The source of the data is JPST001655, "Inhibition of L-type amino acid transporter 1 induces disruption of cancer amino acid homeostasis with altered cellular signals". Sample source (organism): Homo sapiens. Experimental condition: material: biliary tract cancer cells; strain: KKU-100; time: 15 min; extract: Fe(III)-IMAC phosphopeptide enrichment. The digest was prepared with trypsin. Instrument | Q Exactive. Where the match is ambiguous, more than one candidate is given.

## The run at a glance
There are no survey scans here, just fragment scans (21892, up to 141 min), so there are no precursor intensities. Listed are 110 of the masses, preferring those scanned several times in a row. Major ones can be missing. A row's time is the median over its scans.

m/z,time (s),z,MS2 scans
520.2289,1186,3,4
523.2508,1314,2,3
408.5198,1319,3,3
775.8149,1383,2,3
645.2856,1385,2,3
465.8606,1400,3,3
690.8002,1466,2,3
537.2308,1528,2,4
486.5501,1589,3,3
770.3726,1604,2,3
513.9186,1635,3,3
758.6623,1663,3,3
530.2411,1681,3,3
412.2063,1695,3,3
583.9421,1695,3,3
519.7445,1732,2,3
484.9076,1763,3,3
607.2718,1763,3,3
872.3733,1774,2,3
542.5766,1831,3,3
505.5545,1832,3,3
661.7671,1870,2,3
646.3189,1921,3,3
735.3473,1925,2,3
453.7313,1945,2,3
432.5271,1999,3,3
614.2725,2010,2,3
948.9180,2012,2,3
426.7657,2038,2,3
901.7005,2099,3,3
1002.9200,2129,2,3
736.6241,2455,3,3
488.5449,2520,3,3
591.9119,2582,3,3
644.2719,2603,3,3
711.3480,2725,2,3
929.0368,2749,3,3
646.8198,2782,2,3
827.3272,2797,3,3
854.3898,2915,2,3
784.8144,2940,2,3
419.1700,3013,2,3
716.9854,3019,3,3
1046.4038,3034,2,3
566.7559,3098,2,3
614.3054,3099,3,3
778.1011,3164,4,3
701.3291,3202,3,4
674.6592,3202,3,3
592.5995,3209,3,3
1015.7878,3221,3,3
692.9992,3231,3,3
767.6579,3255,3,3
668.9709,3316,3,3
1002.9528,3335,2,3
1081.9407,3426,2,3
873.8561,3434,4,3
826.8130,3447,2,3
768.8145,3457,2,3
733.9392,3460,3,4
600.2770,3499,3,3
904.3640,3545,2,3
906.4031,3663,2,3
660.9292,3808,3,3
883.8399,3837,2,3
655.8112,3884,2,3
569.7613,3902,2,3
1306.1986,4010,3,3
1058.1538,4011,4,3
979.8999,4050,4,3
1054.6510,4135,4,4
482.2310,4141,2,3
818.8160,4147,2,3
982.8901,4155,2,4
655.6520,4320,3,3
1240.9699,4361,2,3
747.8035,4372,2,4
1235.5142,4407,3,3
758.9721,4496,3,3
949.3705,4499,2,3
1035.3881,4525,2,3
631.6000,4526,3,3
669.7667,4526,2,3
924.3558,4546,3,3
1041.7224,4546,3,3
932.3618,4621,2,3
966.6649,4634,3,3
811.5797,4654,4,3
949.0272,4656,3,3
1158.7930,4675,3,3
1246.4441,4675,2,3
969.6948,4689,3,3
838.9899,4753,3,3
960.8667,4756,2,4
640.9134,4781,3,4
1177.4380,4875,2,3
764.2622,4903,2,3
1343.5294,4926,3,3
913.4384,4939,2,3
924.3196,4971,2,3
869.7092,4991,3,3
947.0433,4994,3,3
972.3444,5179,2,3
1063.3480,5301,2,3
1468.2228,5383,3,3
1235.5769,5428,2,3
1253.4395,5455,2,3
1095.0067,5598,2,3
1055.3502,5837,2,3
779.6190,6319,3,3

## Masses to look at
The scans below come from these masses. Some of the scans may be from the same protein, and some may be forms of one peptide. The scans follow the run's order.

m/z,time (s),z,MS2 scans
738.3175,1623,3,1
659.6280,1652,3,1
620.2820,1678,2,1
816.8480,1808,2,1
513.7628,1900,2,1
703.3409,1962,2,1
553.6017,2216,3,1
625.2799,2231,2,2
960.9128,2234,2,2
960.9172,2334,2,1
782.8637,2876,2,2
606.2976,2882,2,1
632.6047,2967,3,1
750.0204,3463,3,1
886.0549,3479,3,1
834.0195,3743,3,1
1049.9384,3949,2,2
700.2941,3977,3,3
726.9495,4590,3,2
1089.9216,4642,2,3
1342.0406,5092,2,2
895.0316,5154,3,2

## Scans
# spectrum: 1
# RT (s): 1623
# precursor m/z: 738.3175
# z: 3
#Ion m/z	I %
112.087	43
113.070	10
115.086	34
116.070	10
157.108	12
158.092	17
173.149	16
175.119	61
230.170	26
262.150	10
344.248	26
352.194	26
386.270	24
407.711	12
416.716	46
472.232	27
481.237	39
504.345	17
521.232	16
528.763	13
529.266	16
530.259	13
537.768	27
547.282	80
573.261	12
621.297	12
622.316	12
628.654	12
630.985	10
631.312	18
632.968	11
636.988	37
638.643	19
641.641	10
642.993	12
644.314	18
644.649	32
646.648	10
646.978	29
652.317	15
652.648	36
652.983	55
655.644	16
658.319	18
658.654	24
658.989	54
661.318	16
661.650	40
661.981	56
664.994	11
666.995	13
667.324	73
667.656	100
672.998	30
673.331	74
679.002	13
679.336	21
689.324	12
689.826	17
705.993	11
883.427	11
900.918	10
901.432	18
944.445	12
Fragment matches: 175.119 (y1); 262.150 (y2); 547.282 (y5); 352.194 (y6(2+)); 416.716 (y7(2+)); 481.237 (y8(2+)); 386.270 (b1); 157.108 (y1-H2O); 158.092 (y1-NH3); 529.266 (y5-H2O); 530.259 (y5-NH3); 407.711 (y7-H2O(2+)); 944.445 (y8-NH3); 472.232 (y8-H2O(2+)); 573.261 (y10-H3PO4(2+)); 112.087 (imm R-NH3); 230.170 (whole tag)
Peptide: [TMT6plex]-RTS[Phospho]RC[Carbamidomethyl]S[Phospho]DEERPSTSR
Estimated confidence: 40%
Other possibilities: [TMT6plex]-RT[Phospho]S[Phospho]RC[Carbamidomethyl]SDEERPSTSR - 25%; [TMT6plex]-RT[Phospho]SRC[Carbamidomethyl]S[Phospho]DEERPSTSR - 25%
The site of the modification is ambiguous.

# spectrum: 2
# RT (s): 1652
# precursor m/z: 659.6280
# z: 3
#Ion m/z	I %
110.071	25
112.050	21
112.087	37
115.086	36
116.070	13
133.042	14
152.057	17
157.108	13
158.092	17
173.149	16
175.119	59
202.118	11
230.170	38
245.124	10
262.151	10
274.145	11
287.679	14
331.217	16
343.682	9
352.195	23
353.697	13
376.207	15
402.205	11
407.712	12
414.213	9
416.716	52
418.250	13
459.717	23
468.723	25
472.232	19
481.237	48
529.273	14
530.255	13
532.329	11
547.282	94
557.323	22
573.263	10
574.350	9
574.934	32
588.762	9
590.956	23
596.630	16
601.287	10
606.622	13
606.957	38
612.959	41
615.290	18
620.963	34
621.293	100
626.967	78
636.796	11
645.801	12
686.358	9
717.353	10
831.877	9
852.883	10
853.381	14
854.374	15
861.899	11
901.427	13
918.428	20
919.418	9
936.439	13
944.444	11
Fragment matches: 175.119 (y1); 262.151 (y2); 547.282 (y5); 274.145 (y5(2+)); 352.195 (y6(2+)); 416.716 (y7(2+)); 481.237 (y8(2+)); 331.217 (b1); 418.250 (b2); 574.350 (b3); 287.679 (b3(2+)); 157.108 (y1-H2O); 158.092 (y1-NH3); 245.124 (y2-NH3); 529.273 (y5-H2O); 530.255 (y5-NH3); 686.358 (y6-NH3); 343.682 (y6-NH3(2+)); 407.712 (y7-H2O(2+)); 944.444 (y8-NH3); 472.232 (y8-H2O(2+)); 573.263 (y10-H3PO4(2+)); 557.323 (b3-NH3); 717.353 (b4-NH3); 402.205 (b5-H3PO4(2+)); 918.428 (b6-H3PO4); 459.717 (b6-H3PO4(2+)); 588.762 (b8-H3PO4(2+)); 626.967 (precursor-H3PO4(3+)); 112.087 (imm R-NH3); 133.042 (imm C(cam)); 230.170 (whole tag)
Peptide: [TMT6plex]-TSRC[Carbamidomethyl]S[Phospho]DEERPSTSR
Estimated confidence: 99%

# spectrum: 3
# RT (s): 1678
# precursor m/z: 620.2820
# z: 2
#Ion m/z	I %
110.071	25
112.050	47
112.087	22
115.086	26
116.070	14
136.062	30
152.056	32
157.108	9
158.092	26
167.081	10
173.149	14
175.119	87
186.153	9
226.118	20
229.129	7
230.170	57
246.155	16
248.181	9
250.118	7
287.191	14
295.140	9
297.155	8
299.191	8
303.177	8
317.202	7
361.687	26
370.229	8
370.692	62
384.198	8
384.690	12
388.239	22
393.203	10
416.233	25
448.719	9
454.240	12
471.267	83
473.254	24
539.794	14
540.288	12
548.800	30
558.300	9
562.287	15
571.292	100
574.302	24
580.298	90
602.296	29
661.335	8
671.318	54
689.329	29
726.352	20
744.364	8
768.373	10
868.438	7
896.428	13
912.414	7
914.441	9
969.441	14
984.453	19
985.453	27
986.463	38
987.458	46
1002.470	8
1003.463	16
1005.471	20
Fragment matches: 175.119 (y1); 246.155 (y2); 471.267 (y4); 287.191 (b1); 416.233 (b2); 473.254 (b3); 602.296 (b4); 157.108 (y1-H2O); 158.092 (y1-NH3); 229.129 (y2-NH3); 454.240 (y4-NH3); 540.288 (y5-H3PO4); 726.352 (y7-H3PO4); 671.318 (b5-H3PO4); 768.373 (b6-H3PO4); 896.428 (b7-H3PO4); 388.239 (a2); 574.302 (a4); 571.292 (precursor-H3PO4(2+)); 297.155 (int PQA); 112.087 (imm R-NH3); 230.170 (whole tag)
Peptide: [TMT6plex]-GEGES[Phospho]PQAR
Estimated confidence: 99%

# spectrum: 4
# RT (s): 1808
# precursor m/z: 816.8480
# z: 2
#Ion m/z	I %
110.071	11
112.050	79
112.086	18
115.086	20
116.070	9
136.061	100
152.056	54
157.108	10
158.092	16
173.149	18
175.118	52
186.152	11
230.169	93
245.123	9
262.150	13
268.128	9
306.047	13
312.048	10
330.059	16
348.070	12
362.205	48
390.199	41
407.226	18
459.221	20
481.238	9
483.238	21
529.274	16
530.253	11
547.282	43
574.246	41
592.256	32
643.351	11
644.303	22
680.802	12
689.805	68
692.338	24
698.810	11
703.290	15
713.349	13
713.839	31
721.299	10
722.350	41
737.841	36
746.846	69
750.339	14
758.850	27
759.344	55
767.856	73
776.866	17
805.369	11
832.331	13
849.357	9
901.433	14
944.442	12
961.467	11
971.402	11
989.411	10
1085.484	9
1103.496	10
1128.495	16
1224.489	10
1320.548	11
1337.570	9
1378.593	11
Compared with scan 2, this peptide measures about 344.18 Da lighter. The peaks in common include scan 2's y1, y2, y5 and y8(2+).
Fragment matches: 175.118 (y1); 262.150 (y2); 547.282 (y5); 961.467 (y8); 481.238 (y8(2+)); 390.199 (b1); 157.108 (y1-H2O); 158.092 (y1-NH3); 245.123 (y2-NH3); 529.274 (y5-H2O); 530.253 (y5-NH3); 944.442 (y8-NH3); 459.221 (b2-H3PO4); 574.246 (b3-H3PO4); 703.290 (b4-H3PO4); 832.331 (b5-H3PO4); 1085.484 (b7-H3PO4); 680.802 (b10-H3PO4(2+)); 362.205 (a1); 767.856 (precursor-H3PO4(2+)); 112.086 (imm R-NH3); 230.169 (whole tag)
Peptide: [TMT6plex]-C[Carbamidomethyl]S[Phospho]DEERPSTSR
Estimated confidence: 99%

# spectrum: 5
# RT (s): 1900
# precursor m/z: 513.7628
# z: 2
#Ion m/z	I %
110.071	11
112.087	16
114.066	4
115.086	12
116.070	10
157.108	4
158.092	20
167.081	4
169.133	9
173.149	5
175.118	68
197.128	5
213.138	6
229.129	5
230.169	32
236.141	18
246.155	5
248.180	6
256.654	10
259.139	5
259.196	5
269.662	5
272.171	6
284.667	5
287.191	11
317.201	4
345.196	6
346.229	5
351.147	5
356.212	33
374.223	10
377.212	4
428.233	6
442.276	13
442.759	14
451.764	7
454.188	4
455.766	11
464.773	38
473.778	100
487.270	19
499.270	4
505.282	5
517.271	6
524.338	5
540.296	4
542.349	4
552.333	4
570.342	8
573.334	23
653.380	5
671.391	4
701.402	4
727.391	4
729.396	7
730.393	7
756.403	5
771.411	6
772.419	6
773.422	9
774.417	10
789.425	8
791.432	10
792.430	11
Fragment matches: 175.118 (y1); 377.212 (y3); 573.334 (y5); 287.191 (b1); 454.188 (b2); 157.108 (y1-H2O); 158.092 (y1-NH3); 259.139 (y2-NH3); 356.212 (b2-H3PO4); 552.333 (b4-H3PO4); 653.380 (b5-H3PO4); 259.196 (a1); 464.773 (precursor-H3PO4(2+)); 112.087 (imm R-NH3); 230.169 (whole tag)
Peptide: [TMT6plex]-GS[Phospho]PVTTR
Estimated confidence: 99%

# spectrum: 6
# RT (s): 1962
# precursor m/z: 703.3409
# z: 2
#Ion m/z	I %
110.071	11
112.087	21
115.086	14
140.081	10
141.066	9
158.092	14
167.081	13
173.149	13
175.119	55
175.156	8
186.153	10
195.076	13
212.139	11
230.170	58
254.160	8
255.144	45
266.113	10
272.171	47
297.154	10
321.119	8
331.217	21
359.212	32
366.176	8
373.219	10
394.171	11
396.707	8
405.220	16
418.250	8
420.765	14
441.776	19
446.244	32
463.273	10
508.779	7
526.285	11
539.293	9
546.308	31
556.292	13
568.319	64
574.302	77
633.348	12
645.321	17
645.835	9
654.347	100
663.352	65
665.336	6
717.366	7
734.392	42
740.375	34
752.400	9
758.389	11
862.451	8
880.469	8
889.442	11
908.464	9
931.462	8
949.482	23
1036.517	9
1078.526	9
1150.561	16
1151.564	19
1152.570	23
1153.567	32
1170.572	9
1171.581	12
Fragment matches: 175.119 (y1); 272.171 (y2); 568.319 (y5); 359.212 (b1); 446.244 (b2); 574.302 (b3); 158.092 (y1-NH3); 254.160 (y2-H2O); 255.144 (y2-NH3); 734.392 (y7-H3PO4); 862.451 (y8-H3PO4); 949.482 (y9-H3PO4); 556.292 (b3-H2O); 740.375 (b5-H3PO4); 908.464 (b7-H3PO4); 1036.517 (b8-H3PO4); 331.217 (a1); 418.250 (a2); 546.308 (a3); 654.347 (precursor-H3PO4(2+)); 297.154 (int PAQ); 112.087 (imm R-NH3); 230.170 (whole tag)
Peptide: [TMT6plex]-ESQPS[Phospho]PAQPR
Estimated confidence: 99%

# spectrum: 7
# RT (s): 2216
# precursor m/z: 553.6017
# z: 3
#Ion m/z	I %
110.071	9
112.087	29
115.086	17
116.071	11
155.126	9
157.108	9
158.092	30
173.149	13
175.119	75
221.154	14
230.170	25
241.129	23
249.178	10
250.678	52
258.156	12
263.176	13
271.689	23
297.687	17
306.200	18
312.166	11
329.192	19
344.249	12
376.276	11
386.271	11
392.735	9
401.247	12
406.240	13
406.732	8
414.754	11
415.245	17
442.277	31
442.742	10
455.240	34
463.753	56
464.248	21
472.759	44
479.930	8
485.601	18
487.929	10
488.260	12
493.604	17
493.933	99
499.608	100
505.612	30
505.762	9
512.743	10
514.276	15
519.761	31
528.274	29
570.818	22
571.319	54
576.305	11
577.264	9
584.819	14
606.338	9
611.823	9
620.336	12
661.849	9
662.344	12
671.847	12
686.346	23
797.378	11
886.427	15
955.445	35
Fragment matches: 175.119 (y1); 386.271 (b1); 271.689 (b2(2+)); 512.743 (b6(2+)); 577.264 (b7(2+)); 157.108 (y1-H2O); 158.092 (y1-NH3); 258.156 (y2-CH4SO); 329.192 (y3-CH4SO); 442.277 (y4-CH4SO); 571.319 (y5-CH4SO); 686.346 (y6-CH4SO); 886.427 (y8-CH4SO); 263.176 (b2-NH3(2+)); 306.200 (b3-H3PO4(2+)); 406.240 (b5-H3PO4(2+)); 463.753 (b6-H3PO4(2+)); 528.274 (b7-H3PO4(2+)); 584.819 (b8-H3PO4(2+)); 620.336 (b9-H3PO4(2+)); 112.087 (imm R-NH3); 230.170 (whole tag)
Peptide: [TMT6plex]-RRS[Phospho]AEDELAM[Oxidation]R
Estimated confidence: 98%

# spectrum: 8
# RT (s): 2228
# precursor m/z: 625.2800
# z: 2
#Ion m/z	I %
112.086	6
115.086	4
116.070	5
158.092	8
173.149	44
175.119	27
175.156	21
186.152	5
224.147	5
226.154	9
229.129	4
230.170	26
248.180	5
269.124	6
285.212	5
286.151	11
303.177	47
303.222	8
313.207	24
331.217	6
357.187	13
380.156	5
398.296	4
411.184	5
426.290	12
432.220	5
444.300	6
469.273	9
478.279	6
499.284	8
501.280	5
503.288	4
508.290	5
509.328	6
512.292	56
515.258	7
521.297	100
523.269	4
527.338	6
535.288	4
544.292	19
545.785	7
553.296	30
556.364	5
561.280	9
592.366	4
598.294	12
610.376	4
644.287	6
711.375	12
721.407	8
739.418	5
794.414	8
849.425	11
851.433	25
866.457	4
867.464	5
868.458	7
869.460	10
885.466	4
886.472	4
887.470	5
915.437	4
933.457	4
Fragment matches: 175.119 (y1); 303.177 (y2); 432.220 (y3); 411.184 (b1); 158.092 (y1-NH3); 286.151 (y2-NH3); 515.258 (y4-CH4SO); 426.290 (b2-H3PO4); 112.086 (imm R-NH3); 230.170 (whole tag)
Peptide: [TMT6plex]-T[Phospho]LM[Oxidation]M[Oxidation]EQR
Estimated confidence: 99%

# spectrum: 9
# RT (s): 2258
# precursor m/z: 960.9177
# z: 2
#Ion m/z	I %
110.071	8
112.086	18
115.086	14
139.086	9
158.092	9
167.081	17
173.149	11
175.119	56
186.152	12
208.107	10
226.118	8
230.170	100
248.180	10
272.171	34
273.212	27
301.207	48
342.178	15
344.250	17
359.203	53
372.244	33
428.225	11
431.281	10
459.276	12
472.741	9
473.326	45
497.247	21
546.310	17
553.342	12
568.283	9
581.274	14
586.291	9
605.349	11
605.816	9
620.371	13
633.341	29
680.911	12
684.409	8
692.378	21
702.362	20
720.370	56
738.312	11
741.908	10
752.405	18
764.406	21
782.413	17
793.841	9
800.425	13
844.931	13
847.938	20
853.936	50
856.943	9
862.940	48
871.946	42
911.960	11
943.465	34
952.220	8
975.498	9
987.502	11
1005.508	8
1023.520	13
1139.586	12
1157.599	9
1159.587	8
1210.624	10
Fragment matches: 175.119 (y1); 359.203 (y3); 301.207 (b1); 372.244 (b2); 459.276 (b3); 546.310 (b4); 633.341 (b5); 720.370 (b6); 158.092 (y1-NH3); 342.178 (y3-NH3); 428.225 (y4-H3PO4); 586.291 (y6-H3PO4); 782.413 (y8-H3PO4); 702.362 (b6-H2O); 943.465 (b9-H3PO4); 1139.586 (b11-H3PO4); 1210.624 (b12-H3PO4); 273.212 (a1); 344.250 (a2); 431.281 (a3); 605.349 (a5); 692.378 (a6); 112.086 (imm R-NH3); 230.170 (whole tag)
Peptide: [TMT6plex]-AASSSSPGS[Phospho]PVASS[Phospho]PSR
Estimated confidence: 75%
Other possibilities: [TMT6plex]-AASSSS[Phospho]PGSPVASS[Phospho]PSR - 20%
The site of the modification is ambiguous.

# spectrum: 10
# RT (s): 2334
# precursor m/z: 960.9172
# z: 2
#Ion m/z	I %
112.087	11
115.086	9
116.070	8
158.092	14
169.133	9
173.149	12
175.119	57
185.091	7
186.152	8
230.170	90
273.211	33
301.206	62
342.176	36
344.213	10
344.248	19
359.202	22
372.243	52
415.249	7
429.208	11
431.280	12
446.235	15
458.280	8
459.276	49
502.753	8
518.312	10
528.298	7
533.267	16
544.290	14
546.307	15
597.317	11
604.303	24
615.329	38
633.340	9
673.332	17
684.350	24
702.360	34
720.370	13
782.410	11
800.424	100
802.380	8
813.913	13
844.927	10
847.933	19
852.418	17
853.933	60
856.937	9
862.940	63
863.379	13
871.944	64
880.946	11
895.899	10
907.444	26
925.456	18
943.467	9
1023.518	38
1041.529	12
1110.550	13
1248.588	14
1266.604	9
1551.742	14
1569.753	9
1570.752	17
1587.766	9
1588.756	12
Fragment matches: 175.119 (y1); 359.202 (y3); 446.235 (y4); 533.267 (y5); 604.303 (y6); 800.424 (y8); 301.206 (b1); 372.243 (b2); 459.276 (b3); 546.307 (b4); 633.340 (b5); 158.092 (y1-NH3); 342.176 (y3-NH3); 429.208 (y4-NH3); 782.410 (y8-H2O); 1023.518 (y11-H3PO4); 528.298 (b4-H2O); 615.329 (b5-H2O); 702.360 (b6-H3PO4); 273.211 (a1); 344.248 (a2); 431.280 (a3); 518.312 (a4); 185.091 (int SP); 112.087 (imm R-NH3); 230.170 (whole tag)
Peptide: [TMT6plex]-AASSSS[Phospho]PGS[Phospho]PVASSPSR
Estimated confidence: 70%
Other possibilities: [TMT6plex]-AASSS[Phospho]SPGS[Phospho]PVASSPSR - 25%
The site of the modification is ambiguous.

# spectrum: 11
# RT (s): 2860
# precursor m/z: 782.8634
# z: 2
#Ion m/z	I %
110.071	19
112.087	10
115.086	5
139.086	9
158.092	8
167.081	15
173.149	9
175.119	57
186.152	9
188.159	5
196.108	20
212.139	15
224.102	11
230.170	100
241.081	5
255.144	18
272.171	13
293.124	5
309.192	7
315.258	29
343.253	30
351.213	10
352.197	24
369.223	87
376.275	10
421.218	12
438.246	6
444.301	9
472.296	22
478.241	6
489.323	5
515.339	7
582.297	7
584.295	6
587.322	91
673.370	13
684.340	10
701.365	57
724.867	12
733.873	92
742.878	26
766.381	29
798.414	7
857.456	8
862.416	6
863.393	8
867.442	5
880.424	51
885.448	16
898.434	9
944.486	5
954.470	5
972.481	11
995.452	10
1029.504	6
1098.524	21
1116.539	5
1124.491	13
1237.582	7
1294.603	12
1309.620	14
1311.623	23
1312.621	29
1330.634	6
Fragment matches: 175.119 (y1); 272.171 (y2); 369.223 (y3); 343.253 (b1); 472.296 (b2); 587.322 (b3); 701.365 (b4); 798.414 (b5); 885.448 (b6); 972.481 (b7); 1029.504 (b8); 158.092 (y1-NH3); 255.144 (y2-NH3); 351.213 (y3-H2O); 352.197 (y3-NH3); 438.246 (y4-H3PO4); 582.297 (y6-H3PO4); 766.381 (y8-H3PO4); 880.424 (y9-H3PO4); 995.452 (y10-H3PO4); 1124.491 (y11-H3PO4); 684.340 (b4-NH3); 867.442 (b6-H2O); 954.470 (b7-H2O); 1098.524 (b9-H3PO4); 315.258 (a1); 444.301 (a2); 673.370 (a4); 857.456 (a6); 944.486 (a7); 733.873 (precursor-H3PO4(2+)); 112.087 (imm R-NH3); 230.170 (whole tag)
Peptide: [TMT6plex]-LEDNPSSGS[Phospho]PPR
Estimated confidence: 99%

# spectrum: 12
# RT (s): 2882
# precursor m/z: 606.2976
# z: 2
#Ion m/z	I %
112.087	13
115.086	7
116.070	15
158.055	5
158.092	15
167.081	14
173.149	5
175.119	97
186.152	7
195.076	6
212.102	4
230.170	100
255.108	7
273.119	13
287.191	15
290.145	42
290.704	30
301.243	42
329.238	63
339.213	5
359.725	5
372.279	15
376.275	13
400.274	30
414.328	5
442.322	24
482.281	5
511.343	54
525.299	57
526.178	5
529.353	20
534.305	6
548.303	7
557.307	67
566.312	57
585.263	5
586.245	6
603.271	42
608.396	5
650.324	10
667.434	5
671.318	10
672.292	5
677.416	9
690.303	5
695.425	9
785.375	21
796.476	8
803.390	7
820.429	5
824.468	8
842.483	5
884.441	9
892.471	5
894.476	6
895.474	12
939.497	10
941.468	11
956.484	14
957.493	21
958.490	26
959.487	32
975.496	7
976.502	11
Fragment matches: 175.119 (y1); 290.145 (y2); 603.271 (y5); 329.238 (b1); 442.322 (b2); 158.092 (y1-NH3); 273.119 (y2-NH3); 585.263 (y5-H2O); 586.245 (y5-NH3); 672.292 (y6-H3PO4); 785.375 (y7-H3PO4); 511.343 (b3-H3PO4); 608.396 (b4-H3PO4); 695.425 (b5-H3PO4); 824.468 (b6-H3PO4); 939.497 (b7-H3PO4); 301.243 (a1); 414.328 (a2); 557.307 (precursor-H3PO4(2+)); 112.087 (imm R-NH3); 230.170 (whole tag)
Peptide: [TMT6plex]-VIS[Phospho]PSEDR
Estimated confidence: 99%

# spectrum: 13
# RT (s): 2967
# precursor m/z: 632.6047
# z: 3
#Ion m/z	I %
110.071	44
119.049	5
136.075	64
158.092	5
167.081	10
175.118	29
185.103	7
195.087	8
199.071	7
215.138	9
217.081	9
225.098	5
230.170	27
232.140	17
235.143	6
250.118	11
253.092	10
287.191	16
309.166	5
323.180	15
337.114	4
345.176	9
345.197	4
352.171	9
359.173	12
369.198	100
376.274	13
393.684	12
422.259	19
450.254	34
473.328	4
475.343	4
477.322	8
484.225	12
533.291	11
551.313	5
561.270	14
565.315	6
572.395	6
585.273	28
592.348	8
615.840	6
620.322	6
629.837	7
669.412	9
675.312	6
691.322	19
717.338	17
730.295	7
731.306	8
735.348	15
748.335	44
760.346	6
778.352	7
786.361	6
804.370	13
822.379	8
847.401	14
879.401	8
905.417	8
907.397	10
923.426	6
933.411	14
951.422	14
Fragment matches: 175.118 (y1); 232.140 (y2); 369.198 (y3); 185.103 (y3(2+)); 484.225 (y4); 585.273 (y5); 748.335 (y6); 847.401 (y7); 287.191 (b1); 450.254 (b2); 158.092 (y1-NH3); 352.171 (y3-NH3); 731.306 (y6-NH3); 533.291 (b3-H3PO4); 620.322 (b4-H3PO4); 735.348 (b5-H3PO4); 822.379 (b6-H3PO4); 951.422 (b7-H3PO4); 422.259 (a2); 195.087 (int HG); 199.071 (int SE-H2O); 217.081 (int SE); 225.098 (int DH-CO); 253.092 (int DH); 110.071 (imm H); 136.075 (imm Y); 230.170 (whole tag)
Peptide: [TMT6plex]-GYT[Phospho]SDSEVYTDHGR
Estimated confidence: 50%
Other possibilities: [TMT6plex]-GYTS[Phospho]DSEVYTDHGR - 35%; [TMT6plex]-GYTSDS[Phospho]EVYTDHGR - 10%
The site of the modification is ambiguous.

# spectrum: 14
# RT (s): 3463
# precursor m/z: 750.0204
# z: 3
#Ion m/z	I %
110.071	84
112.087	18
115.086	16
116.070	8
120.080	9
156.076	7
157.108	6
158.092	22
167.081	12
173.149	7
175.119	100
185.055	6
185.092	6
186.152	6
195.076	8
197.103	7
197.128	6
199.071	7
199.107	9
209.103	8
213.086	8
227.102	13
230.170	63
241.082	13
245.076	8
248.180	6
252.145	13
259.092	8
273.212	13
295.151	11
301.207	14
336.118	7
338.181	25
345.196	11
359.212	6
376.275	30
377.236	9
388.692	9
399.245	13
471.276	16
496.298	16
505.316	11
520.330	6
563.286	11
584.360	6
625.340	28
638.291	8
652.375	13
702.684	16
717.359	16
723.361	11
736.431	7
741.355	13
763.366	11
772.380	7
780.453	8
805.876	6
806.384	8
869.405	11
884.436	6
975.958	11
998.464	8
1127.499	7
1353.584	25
Fragment matches: 175.119 (y1); 496.298 (y4); 625.340 (y5); 869.405 (y7); 998.464 (y8); 1127.499 (y9); 1353.584 (y11); 301.207 (b1); 157.108 (y1-H2O); 158.092 (y1-NH3); 295.151 (y2-NH3); 471.276 (b3-H3PO4); 584.360 (b4-H3PO4); 399.245 (b6-H3PO4(2+)); 763.366 (b12-H3PO4(2+)); 884.436 (b14-H3PO4(2+)); 273.212 (a1); 717.359 (precursor-H3PO4(3+)); 199.107 (int PE-CO); 209.103 (int AH); 227.102 (int PE); 241.082 (int EE-H2O); 245.076 (int ED); 259.092 (int EE); 110.071 (imm H); 112.087 (imm R-NH3); 230.170 (whole tag)
Peptide: [TMT6plex]-ATS[Phospho]LGRPEEEEDELAHR
Estimated confidence: 65%
Other possibilities: [TMT6plex]-AT[Phospho]SLGRPEEEEDELAHR - 35%
The site of the modification is ambiguous.

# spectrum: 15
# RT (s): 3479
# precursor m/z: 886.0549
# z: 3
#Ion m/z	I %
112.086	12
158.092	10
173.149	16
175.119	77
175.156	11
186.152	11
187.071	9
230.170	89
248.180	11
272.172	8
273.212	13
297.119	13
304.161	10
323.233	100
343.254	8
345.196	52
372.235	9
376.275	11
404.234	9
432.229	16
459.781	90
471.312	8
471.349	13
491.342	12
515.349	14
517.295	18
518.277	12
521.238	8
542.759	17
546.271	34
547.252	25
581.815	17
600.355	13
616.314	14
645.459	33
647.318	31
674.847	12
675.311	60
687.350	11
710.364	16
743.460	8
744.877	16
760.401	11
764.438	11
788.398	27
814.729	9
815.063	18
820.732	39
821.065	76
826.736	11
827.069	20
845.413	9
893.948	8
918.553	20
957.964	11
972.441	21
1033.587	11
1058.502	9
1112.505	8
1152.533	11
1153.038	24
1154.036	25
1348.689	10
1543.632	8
Fragment matches: 175.119 (y1); 645.459 (y3); 323.233 (y3(2+)); 918.553 (y6); 459.781 (y6(2+)); 1033.587 (y7); 517.295 (y7(2+)); 581.815 (y8(2+)); 1348.689 (y10); 674.847 (y10(2+)); 710.364 (y11(2+)); 345.196 (b1); 432.229 (b2); 546.271 (b3); 675.311 (b4); 788.398 (b5); 158.092 (y1-NH3); 515.349 (y2-NH3); 743.460 (y4-NH3); 372.235 (y4-NH3(2+)); 744.877 (y12-H3PO4(2+)); 972.441 (b7-H3PO4); 404.234 (a2); 518.277 (a3); 647.318 (a4); 760.401 (a5); 187.071 (int GE); 471.349 (int LK[TMT6plex]); 112.086 (imm R-NH3); 230.170 (whole tag)
Peptide: [TMT6plex]-DSNELS[Phospho]DS[Phospho]AGEEDSADLK[TMT6plex]R
Estimated confidence: 99%

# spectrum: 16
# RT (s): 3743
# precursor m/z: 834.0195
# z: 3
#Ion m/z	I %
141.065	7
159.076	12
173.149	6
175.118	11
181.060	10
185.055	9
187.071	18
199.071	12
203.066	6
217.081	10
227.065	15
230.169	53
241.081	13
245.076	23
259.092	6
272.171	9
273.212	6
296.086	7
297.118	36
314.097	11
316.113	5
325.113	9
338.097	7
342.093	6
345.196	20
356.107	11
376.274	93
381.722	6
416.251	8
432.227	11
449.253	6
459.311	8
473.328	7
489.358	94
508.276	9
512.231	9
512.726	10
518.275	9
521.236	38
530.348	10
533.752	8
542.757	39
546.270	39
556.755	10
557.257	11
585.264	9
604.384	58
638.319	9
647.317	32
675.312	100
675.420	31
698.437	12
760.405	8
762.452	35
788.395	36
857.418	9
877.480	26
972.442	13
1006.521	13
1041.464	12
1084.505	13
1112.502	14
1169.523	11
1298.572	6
Relative to scan 15, this peptide measures about 156.11 Da lighter. Shared peaks include that scan's b1, b2, b3, b4 and b5. Shifted by that mass: that scan's y3 to 489.358 (y2 here), y6 to 762.452 (y5 here), y7 to 877.480 (y6 here).
Fragment matches: 376.274 (y1); 489.358 (y2); 604.384 (y3); 675.420 (y4); 762.452 (y5); 877.480 (y6); 1006.521 (y7); 345.196 (b1); 432.227 (b2); 546.270 (b3); 675.312 (b4); 788.395 (b5); 857.418 (b6-H3PO4); 972.442 (b7-H3PO4); 518.275 (a3); 647.317 (a4); 760.405 (a5); 141.065 (int SA-H2O); 159.076 (int SA); 185.055 (int DS-H2O); 187.071 (int GE); 203.066 (int DS); 217.081 (int ED-CO); 227.065 (int ED-H2O); 241.081 (int EE-H2O); 245.076 (int ED); 259.092 (int EE); 316.113 (int GEE); 230.169 (whole tag)
Peptide: [TMT6plex]-DSNELS[Phospho]DS[Phospho]AGEEDSADLK[TMT6plex]
Estimated confidence: 99%

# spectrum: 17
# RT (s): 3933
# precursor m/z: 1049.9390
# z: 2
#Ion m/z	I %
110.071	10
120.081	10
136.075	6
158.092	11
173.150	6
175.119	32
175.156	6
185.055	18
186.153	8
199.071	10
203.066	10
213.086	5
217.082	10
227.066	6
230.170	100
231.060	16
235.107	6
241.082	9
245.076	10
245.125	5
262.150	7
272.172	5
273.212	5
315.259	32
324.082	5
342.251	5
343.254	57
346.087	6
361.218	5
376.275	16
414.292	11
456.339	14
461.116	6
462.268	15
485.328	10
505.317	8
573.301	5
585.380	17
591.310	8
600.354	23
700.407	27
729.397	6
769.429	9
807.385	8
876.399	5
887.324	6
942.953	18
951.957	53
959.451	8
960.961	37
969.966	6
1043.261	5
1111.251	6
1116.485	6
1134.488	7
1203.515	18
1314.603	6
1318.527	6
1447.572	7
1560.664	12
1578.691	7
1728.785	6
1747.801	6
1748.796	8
Fragment matches: 175.119 (y1); 262.150 (y2); 361.218 (y3); 462.268 (y4); 591.310 (y5); 807.385 (y7); 343.254 (b1); 456.339 (b2); 585.380 (b3); 700.407 (b4); 158.092 (y1-NH3); 245.125 (y2-NH3); 573.301 (y5-H2O); 876.399 (y8-H3PO4); 1134.488 (y10-H3PO4); 769.429 (b5-H3PO4); 315.259 (a1); 230.170 (whole tag)
Peptide: [TMT6plex]-LLEDS[Phospho]EES[Phospho]SEETVSR
Estimated confidence: 95%

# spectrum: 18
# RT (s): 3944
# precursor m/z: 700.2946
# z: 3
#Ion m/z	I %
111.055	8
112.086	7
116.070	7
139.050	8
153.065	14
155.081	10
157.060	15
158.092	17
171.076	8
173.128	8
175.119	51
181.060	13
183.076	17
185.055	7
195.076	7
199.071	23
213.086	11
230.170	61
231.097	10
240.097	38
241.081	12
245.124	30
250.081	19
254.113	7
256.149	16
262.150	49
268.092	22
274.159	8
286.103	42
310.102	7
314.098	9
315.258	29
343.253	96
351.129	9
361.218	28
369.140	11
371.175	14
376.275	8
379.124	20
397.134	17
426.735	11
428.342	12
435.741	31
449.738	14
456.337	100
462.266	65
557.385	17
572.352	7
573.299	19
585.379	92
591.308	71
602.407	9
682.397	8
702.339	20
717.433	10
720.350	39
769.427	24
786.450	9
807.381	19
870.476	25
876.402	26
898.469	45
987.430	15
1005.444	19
Same neutral mass as scan 17, in a different charge state and at about the same time. The peaks in common include that scan's b2, b3, y1, y2, y3, y4, y5 and y7.
Fragment matches: 175.119 (y1); 262.150 (y2); 361.218 (y3); 462.266 (y4); 591.308 (y5); 720.350 (y6); 807.381 (y7); 343.253 (b1); 456.337 (b2); 585.379 (b3); 158.092 (y1-NH3); 245.124 (y2-NH3); 573.299 (y5-H2O); 702.339 (y6-H2O); 876.402 (y8-H3PO4); 1005.444 (y9-H3PO4); 682.397 (b4-H2O); 769.427 (b5-H3PO4); 898.469 (b6-H3PO4); 315.258 (a1); 428.342 (a2); 557.385 (a3); 213.086 (int ET-H2O); 231.097 (int ET); 112.086 (imm R-NH3); 230.170 (whole tag)
Peptide: [TMT6plex]-LLEDS[Phospho]EES[Phospho]SEETVSR
Estimated confidence: 95%

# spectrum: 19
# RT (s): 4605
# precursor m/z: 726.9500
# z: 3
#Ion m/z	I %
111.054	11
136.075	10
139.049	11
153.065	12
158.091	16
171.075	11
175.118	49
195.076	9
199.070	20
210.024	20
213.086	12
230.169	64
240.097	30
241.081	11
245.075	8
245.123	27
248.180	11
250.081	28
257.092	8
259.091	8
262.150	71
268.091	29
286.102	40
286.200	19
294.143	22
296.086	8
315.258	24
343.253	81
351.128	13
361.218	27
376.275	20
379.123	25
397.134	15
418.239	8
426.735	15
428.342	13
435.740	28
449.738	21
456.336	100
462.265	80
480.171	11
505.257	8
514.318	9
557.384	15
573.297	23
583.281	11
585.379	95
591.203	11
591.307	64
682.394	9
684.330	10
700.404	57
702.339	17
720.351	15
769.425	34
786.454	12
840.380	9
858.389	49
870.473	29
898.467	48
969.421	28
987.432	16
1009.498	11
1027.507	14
Compared with scan 17, the neutral mass is about 79.96 Da heavier. Recurring here: scan 17's b2, b3, b4, y1, y2, y3, y4 and y5.
Fragment matches: 175.118 (y1); 262.150 (y2); 361.218 (y3); 462.265 (y4); 591.307 (y5); 720.351 (y6); 343.253 (b1); 456.336 (b2); 585.379 (b3); 700.404 (b4); 158.091 (y1-NH3); 245.123 (y2-NH3); 573.297 (y5-H2O); 702.339 (y6-H2O); 682.394 (b4-H2O); 769.425 (b5-H3PO4); 898.467 (b6-H3PO4); 1027.507 (b7-H3PO4); 315.258 (a1); 428.342 (a2); 557.384 (a3); 241.081 (int EE-H2O); 245.075 (int ED); 259.091 (int EE); 230.169 (whole tag)
Peptide: [TMT6plex]-LLEDS[Phospho]EES[Phospho]S[Phospho]EETVSR
Estimated confidence: 98%

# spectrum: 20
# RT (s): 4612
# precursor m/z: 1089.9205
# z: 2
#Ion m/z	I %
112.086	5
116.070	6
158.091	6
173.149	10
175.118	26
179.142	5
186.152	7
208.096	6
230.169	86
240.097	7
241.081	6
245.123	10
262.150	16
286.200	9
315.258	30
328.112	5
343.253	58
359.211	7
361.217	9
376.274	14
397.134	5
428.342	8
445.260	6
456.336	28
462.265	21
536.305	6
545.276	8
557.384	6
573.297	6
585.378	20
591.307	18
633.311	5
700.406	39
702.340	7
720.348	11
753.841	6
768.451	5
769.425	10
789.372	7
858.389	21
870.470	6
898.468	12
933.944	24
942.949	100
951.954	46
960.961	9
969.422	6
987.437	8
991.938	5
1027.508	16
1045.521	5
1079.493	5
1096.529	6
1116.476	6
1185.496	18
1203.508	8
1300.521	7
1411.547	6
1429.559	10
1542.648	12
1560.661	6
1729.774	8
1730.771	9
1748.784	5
Same neutral mass as scan 19, at another charge and at about the same time. The peaks in common include that scan's b3, b4, y1, y2, y3, y4, y5 and y6.
Fragment matches: 175.118 (y1); 262.150 (y2); 361.217 (y3); 462.265 (y4); 591.307 (y5); 720.348 (y6); 343.253 (b1); 456.336 (b2); 585.378 (b3); 700.406 (b4); 158.091 (y1-NH3); 245.123 (y2-NH3); 573.297 (y5-H2O); 702.340 (y6-H2O); 789.372 (y7-H3PO4); 769.425 (b5-H3PO4); 898.468 (b6-H3PO4); 1027.508 (b7-H3PO4); 315.258 (a1); 428.342 (a2); 557.384 (a3); 112.086 (imm R-NH3); 230.169 (whole tag)
Peptide: [TMT6plex]-LLEDS[Phospho]EES[Phospho]S[Phospho]EETVSR
Estimated confidence: 98%

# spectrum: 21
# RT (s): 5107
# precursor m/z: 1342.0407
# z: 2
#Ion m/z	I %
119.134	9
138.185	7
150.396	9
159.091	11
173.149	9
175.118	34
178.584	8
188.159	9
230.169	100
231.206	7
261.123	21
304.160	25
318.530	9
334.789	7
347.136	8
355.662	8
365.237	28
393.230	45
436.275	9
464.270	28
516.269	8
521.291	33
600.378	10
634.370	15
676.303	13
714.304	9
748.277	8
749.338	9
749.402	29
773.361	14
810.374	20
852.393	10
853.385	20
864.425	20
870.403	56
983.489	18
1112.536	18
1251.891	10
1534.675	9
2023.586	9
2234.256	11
Fragment matches: 175.118 (y1); 304.160 (y2); 676.303 (y5); 773.361 (y6); 870.403 (y7); 983.489 (y8); 1112.536 (y9); 393.230 (b1); 464.270 (b2); 521.291 (b3); 634.370 (b4); 749.402 (b5); 864.425 (b6); 852.393 (y7-H2O); 853.385 (y7-NH3); 365.237 (a1); 436.275 (a2); 159.091 (imm W); 230.169 (whole tag)
Peptide: [TMT6plex]-YAGLDDT[Phospho]DS[Phospho]EDELPPGWEER
Estimated confidence: 99%

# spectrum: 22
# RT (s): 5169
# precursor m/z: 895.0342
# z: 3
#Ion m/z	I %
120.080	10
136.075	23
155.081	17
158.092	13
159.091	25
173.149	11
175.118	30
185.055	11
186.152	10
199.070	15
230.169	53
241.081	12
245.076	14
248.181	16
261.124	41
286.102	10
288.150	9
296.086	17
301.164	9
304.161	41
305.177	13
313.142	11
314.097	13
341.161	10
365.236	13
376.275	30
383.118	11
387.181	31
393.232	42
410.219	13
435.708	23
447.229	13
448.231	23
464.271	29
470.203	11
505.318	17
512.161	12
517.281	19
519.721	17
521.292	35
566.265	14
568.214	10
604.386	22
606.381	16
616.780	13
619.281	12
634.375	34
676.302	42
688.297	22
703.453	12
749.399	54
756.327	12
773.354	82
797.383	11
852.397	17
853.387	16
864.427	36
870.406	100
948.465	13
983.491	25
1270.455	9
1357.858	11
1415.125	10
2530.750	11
The same neutral mass as scan 21, in a different charge state. The peaks in common include scan 21's b5, b6, y1, y2, y5, y6, y7 and y8.
Fragment matches: 175.118 (y1); 304.161 (y2); 619.281 (y4); 676.302 (y5); 773.354 (y6); 387.181 (y6(2+)); 870.406 (y7); 435.708 (y7(2+)); 983.491 (y8); 393.232 (b1); 464.271 (b2); 521.292 (b3); 634.375 (b4); 749.399 (b5); 864.427 (b6); 158.092 (y1-NH3); 756.327 (y6-NH3); 852.397 (y7-H2O); 853.387 (y7-NH3); 365.236 (a1); 606.381 (a4); 155.081 (int PG); 245.076 (int ED); 341.161 (int PGW); 470.203 (int PGWE); 136.075 (imm Y); 159.091 (imm W); 230.169 (whole tag)
Peptide: [TMT6plex]-YAGLDDT[Phospho]DS[Phospho]EDELPPGWEER
Estimated confidence: 90%

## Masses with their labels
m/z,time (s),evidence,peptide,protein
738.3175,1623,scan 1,[TMT6plex]-RTS[Phospho]RC[Carbamidomethyl]S[Phospho]DEERPSTSR (site uncertain),FBXO38
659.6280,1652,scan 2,[TMT6plex]-TSRC[Carbamidomethyl]S[Phospho]DEERPSTSR,FBXO38
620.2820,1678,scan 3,[TMT6plex]-GEGES[Phospho]PQAR,VCL
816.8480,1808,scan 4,[TMT6plex]-C[Carbamidomethyl]S[Phospho]DEERPSTSR,FBXO38
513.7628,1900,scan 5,[TMT6plex]-GS[Phospho]PVTTR,NCOR2
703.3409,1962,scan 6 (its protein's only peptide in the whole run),[TMT6plex]-ESQPS[Phospho]PAQPR,FBXO31 (rests on one peptide)
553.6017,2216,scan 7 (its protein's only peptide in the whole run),[TMT6plex]-RRS[Phospho]AEDELAM[Oxidation]R,EXOSC2 (rests on one peptide)
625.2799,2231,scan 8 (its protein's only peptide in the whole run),[TMT6plex]-T[Phospho]LM[Oxidation]M[Oxidation]EQR,SLC12A7 (or a close relative) (rests on one peptide)
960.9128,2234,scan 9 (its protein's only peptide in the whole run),[TMT6plex]-AASSSSPGS[Phospho]PVASS[Phospho]PSR (site uncertain),GBF1 (rests on one peptide)
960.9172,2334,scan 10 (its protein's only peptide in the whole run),[TMT6plex]-AASSSS[Phospho]PGS[Phospho]PVASSPSR (site uncertain),GBF1 (rests on one peptide)
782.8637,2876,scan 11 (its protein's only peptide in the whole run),[TMT6plex]-LEDNPSSGS[Phospho]PPR,CTDSPL2 (rests on one peptide)
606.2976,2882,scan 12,[TMT6plex]-VIS[Phospho]PSEDR,PRKCA
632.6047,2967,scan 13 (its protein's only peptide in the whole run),[TMT6plex]-GYT[Phospho]SDSEVYTDHGR (site uncertain),GBF1 (rests on one peptide)
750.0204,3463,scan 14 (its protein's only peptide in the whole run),[TMT6plex]-ATS[Phospho]LGRPEEEEDELAHR (site uncertain),CPOX (rests on one peptide)
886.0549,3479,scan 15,[TMT6plex]-DSNELS[Phospho]DS[Phospho]AGEEDSADLK[TMT6plex]R,MORC2
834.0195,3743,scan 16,[TMT6plex]-DSNELS[Phospho]DS[Phospho]AGEEDSADLK[TMT6plex],MORC2
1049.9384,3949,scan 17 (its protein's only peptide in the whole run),[TMT6plex]-LLEDS[Phospho]EES[Phospho]SEETVSR,DHX16 (rests on one peptide)
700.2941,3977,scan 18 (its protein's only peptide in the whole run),[TMT6plex]-LLEDS[Phospho]EES[Phospho]SEETVSR,DHX16 (rests on one peptide)
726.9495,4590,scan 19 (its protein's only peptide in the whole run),[TMT6plex]-LLEDS[Phospho]EES[Phospho]S[Phospho]EETVSR,DHX16 (rests on one peptide)
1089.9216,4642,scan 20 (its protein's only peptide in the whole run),[TMT6plex]-LLEDS[Phospho]EES[Phospho]S[Phospho]EETVSR,DHX16 (rests on one peptide)
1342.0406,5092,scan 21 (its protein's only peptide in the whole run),[TMT6plex]-YAGLDDT[Phospho]DS[Phospho]EDELPPGWEER,WWOX (rests on one peptide)
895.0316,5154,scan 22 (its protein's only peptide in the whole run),[TMT6plex]-YAGLDDT[Phospho]DS[Phospho]EDELPPGWEER,WWOX (rests on one peptide)

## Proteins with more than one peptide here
- Scans 1, 2 and 4: 3 peptides of F-box only protein 38 (FBXO38, Q6PIJ6). These scans cover residues 787-801 of its 1188 residues.
- Scans 9, 10 and 13: 2 peptides of Golgi-specific brefeldin A-resistance guanine nucleotide exchange factor 1 (GBF1, Q92538). These scans cover residues 1316-1329 and 1777-1793 of its 1860 residues.
- Scans 15 and 16: 2 peptides of ATPase MORC2 (MORC2, Q9Y6X9). These scans cover residues 772-790 of its 1032 residues.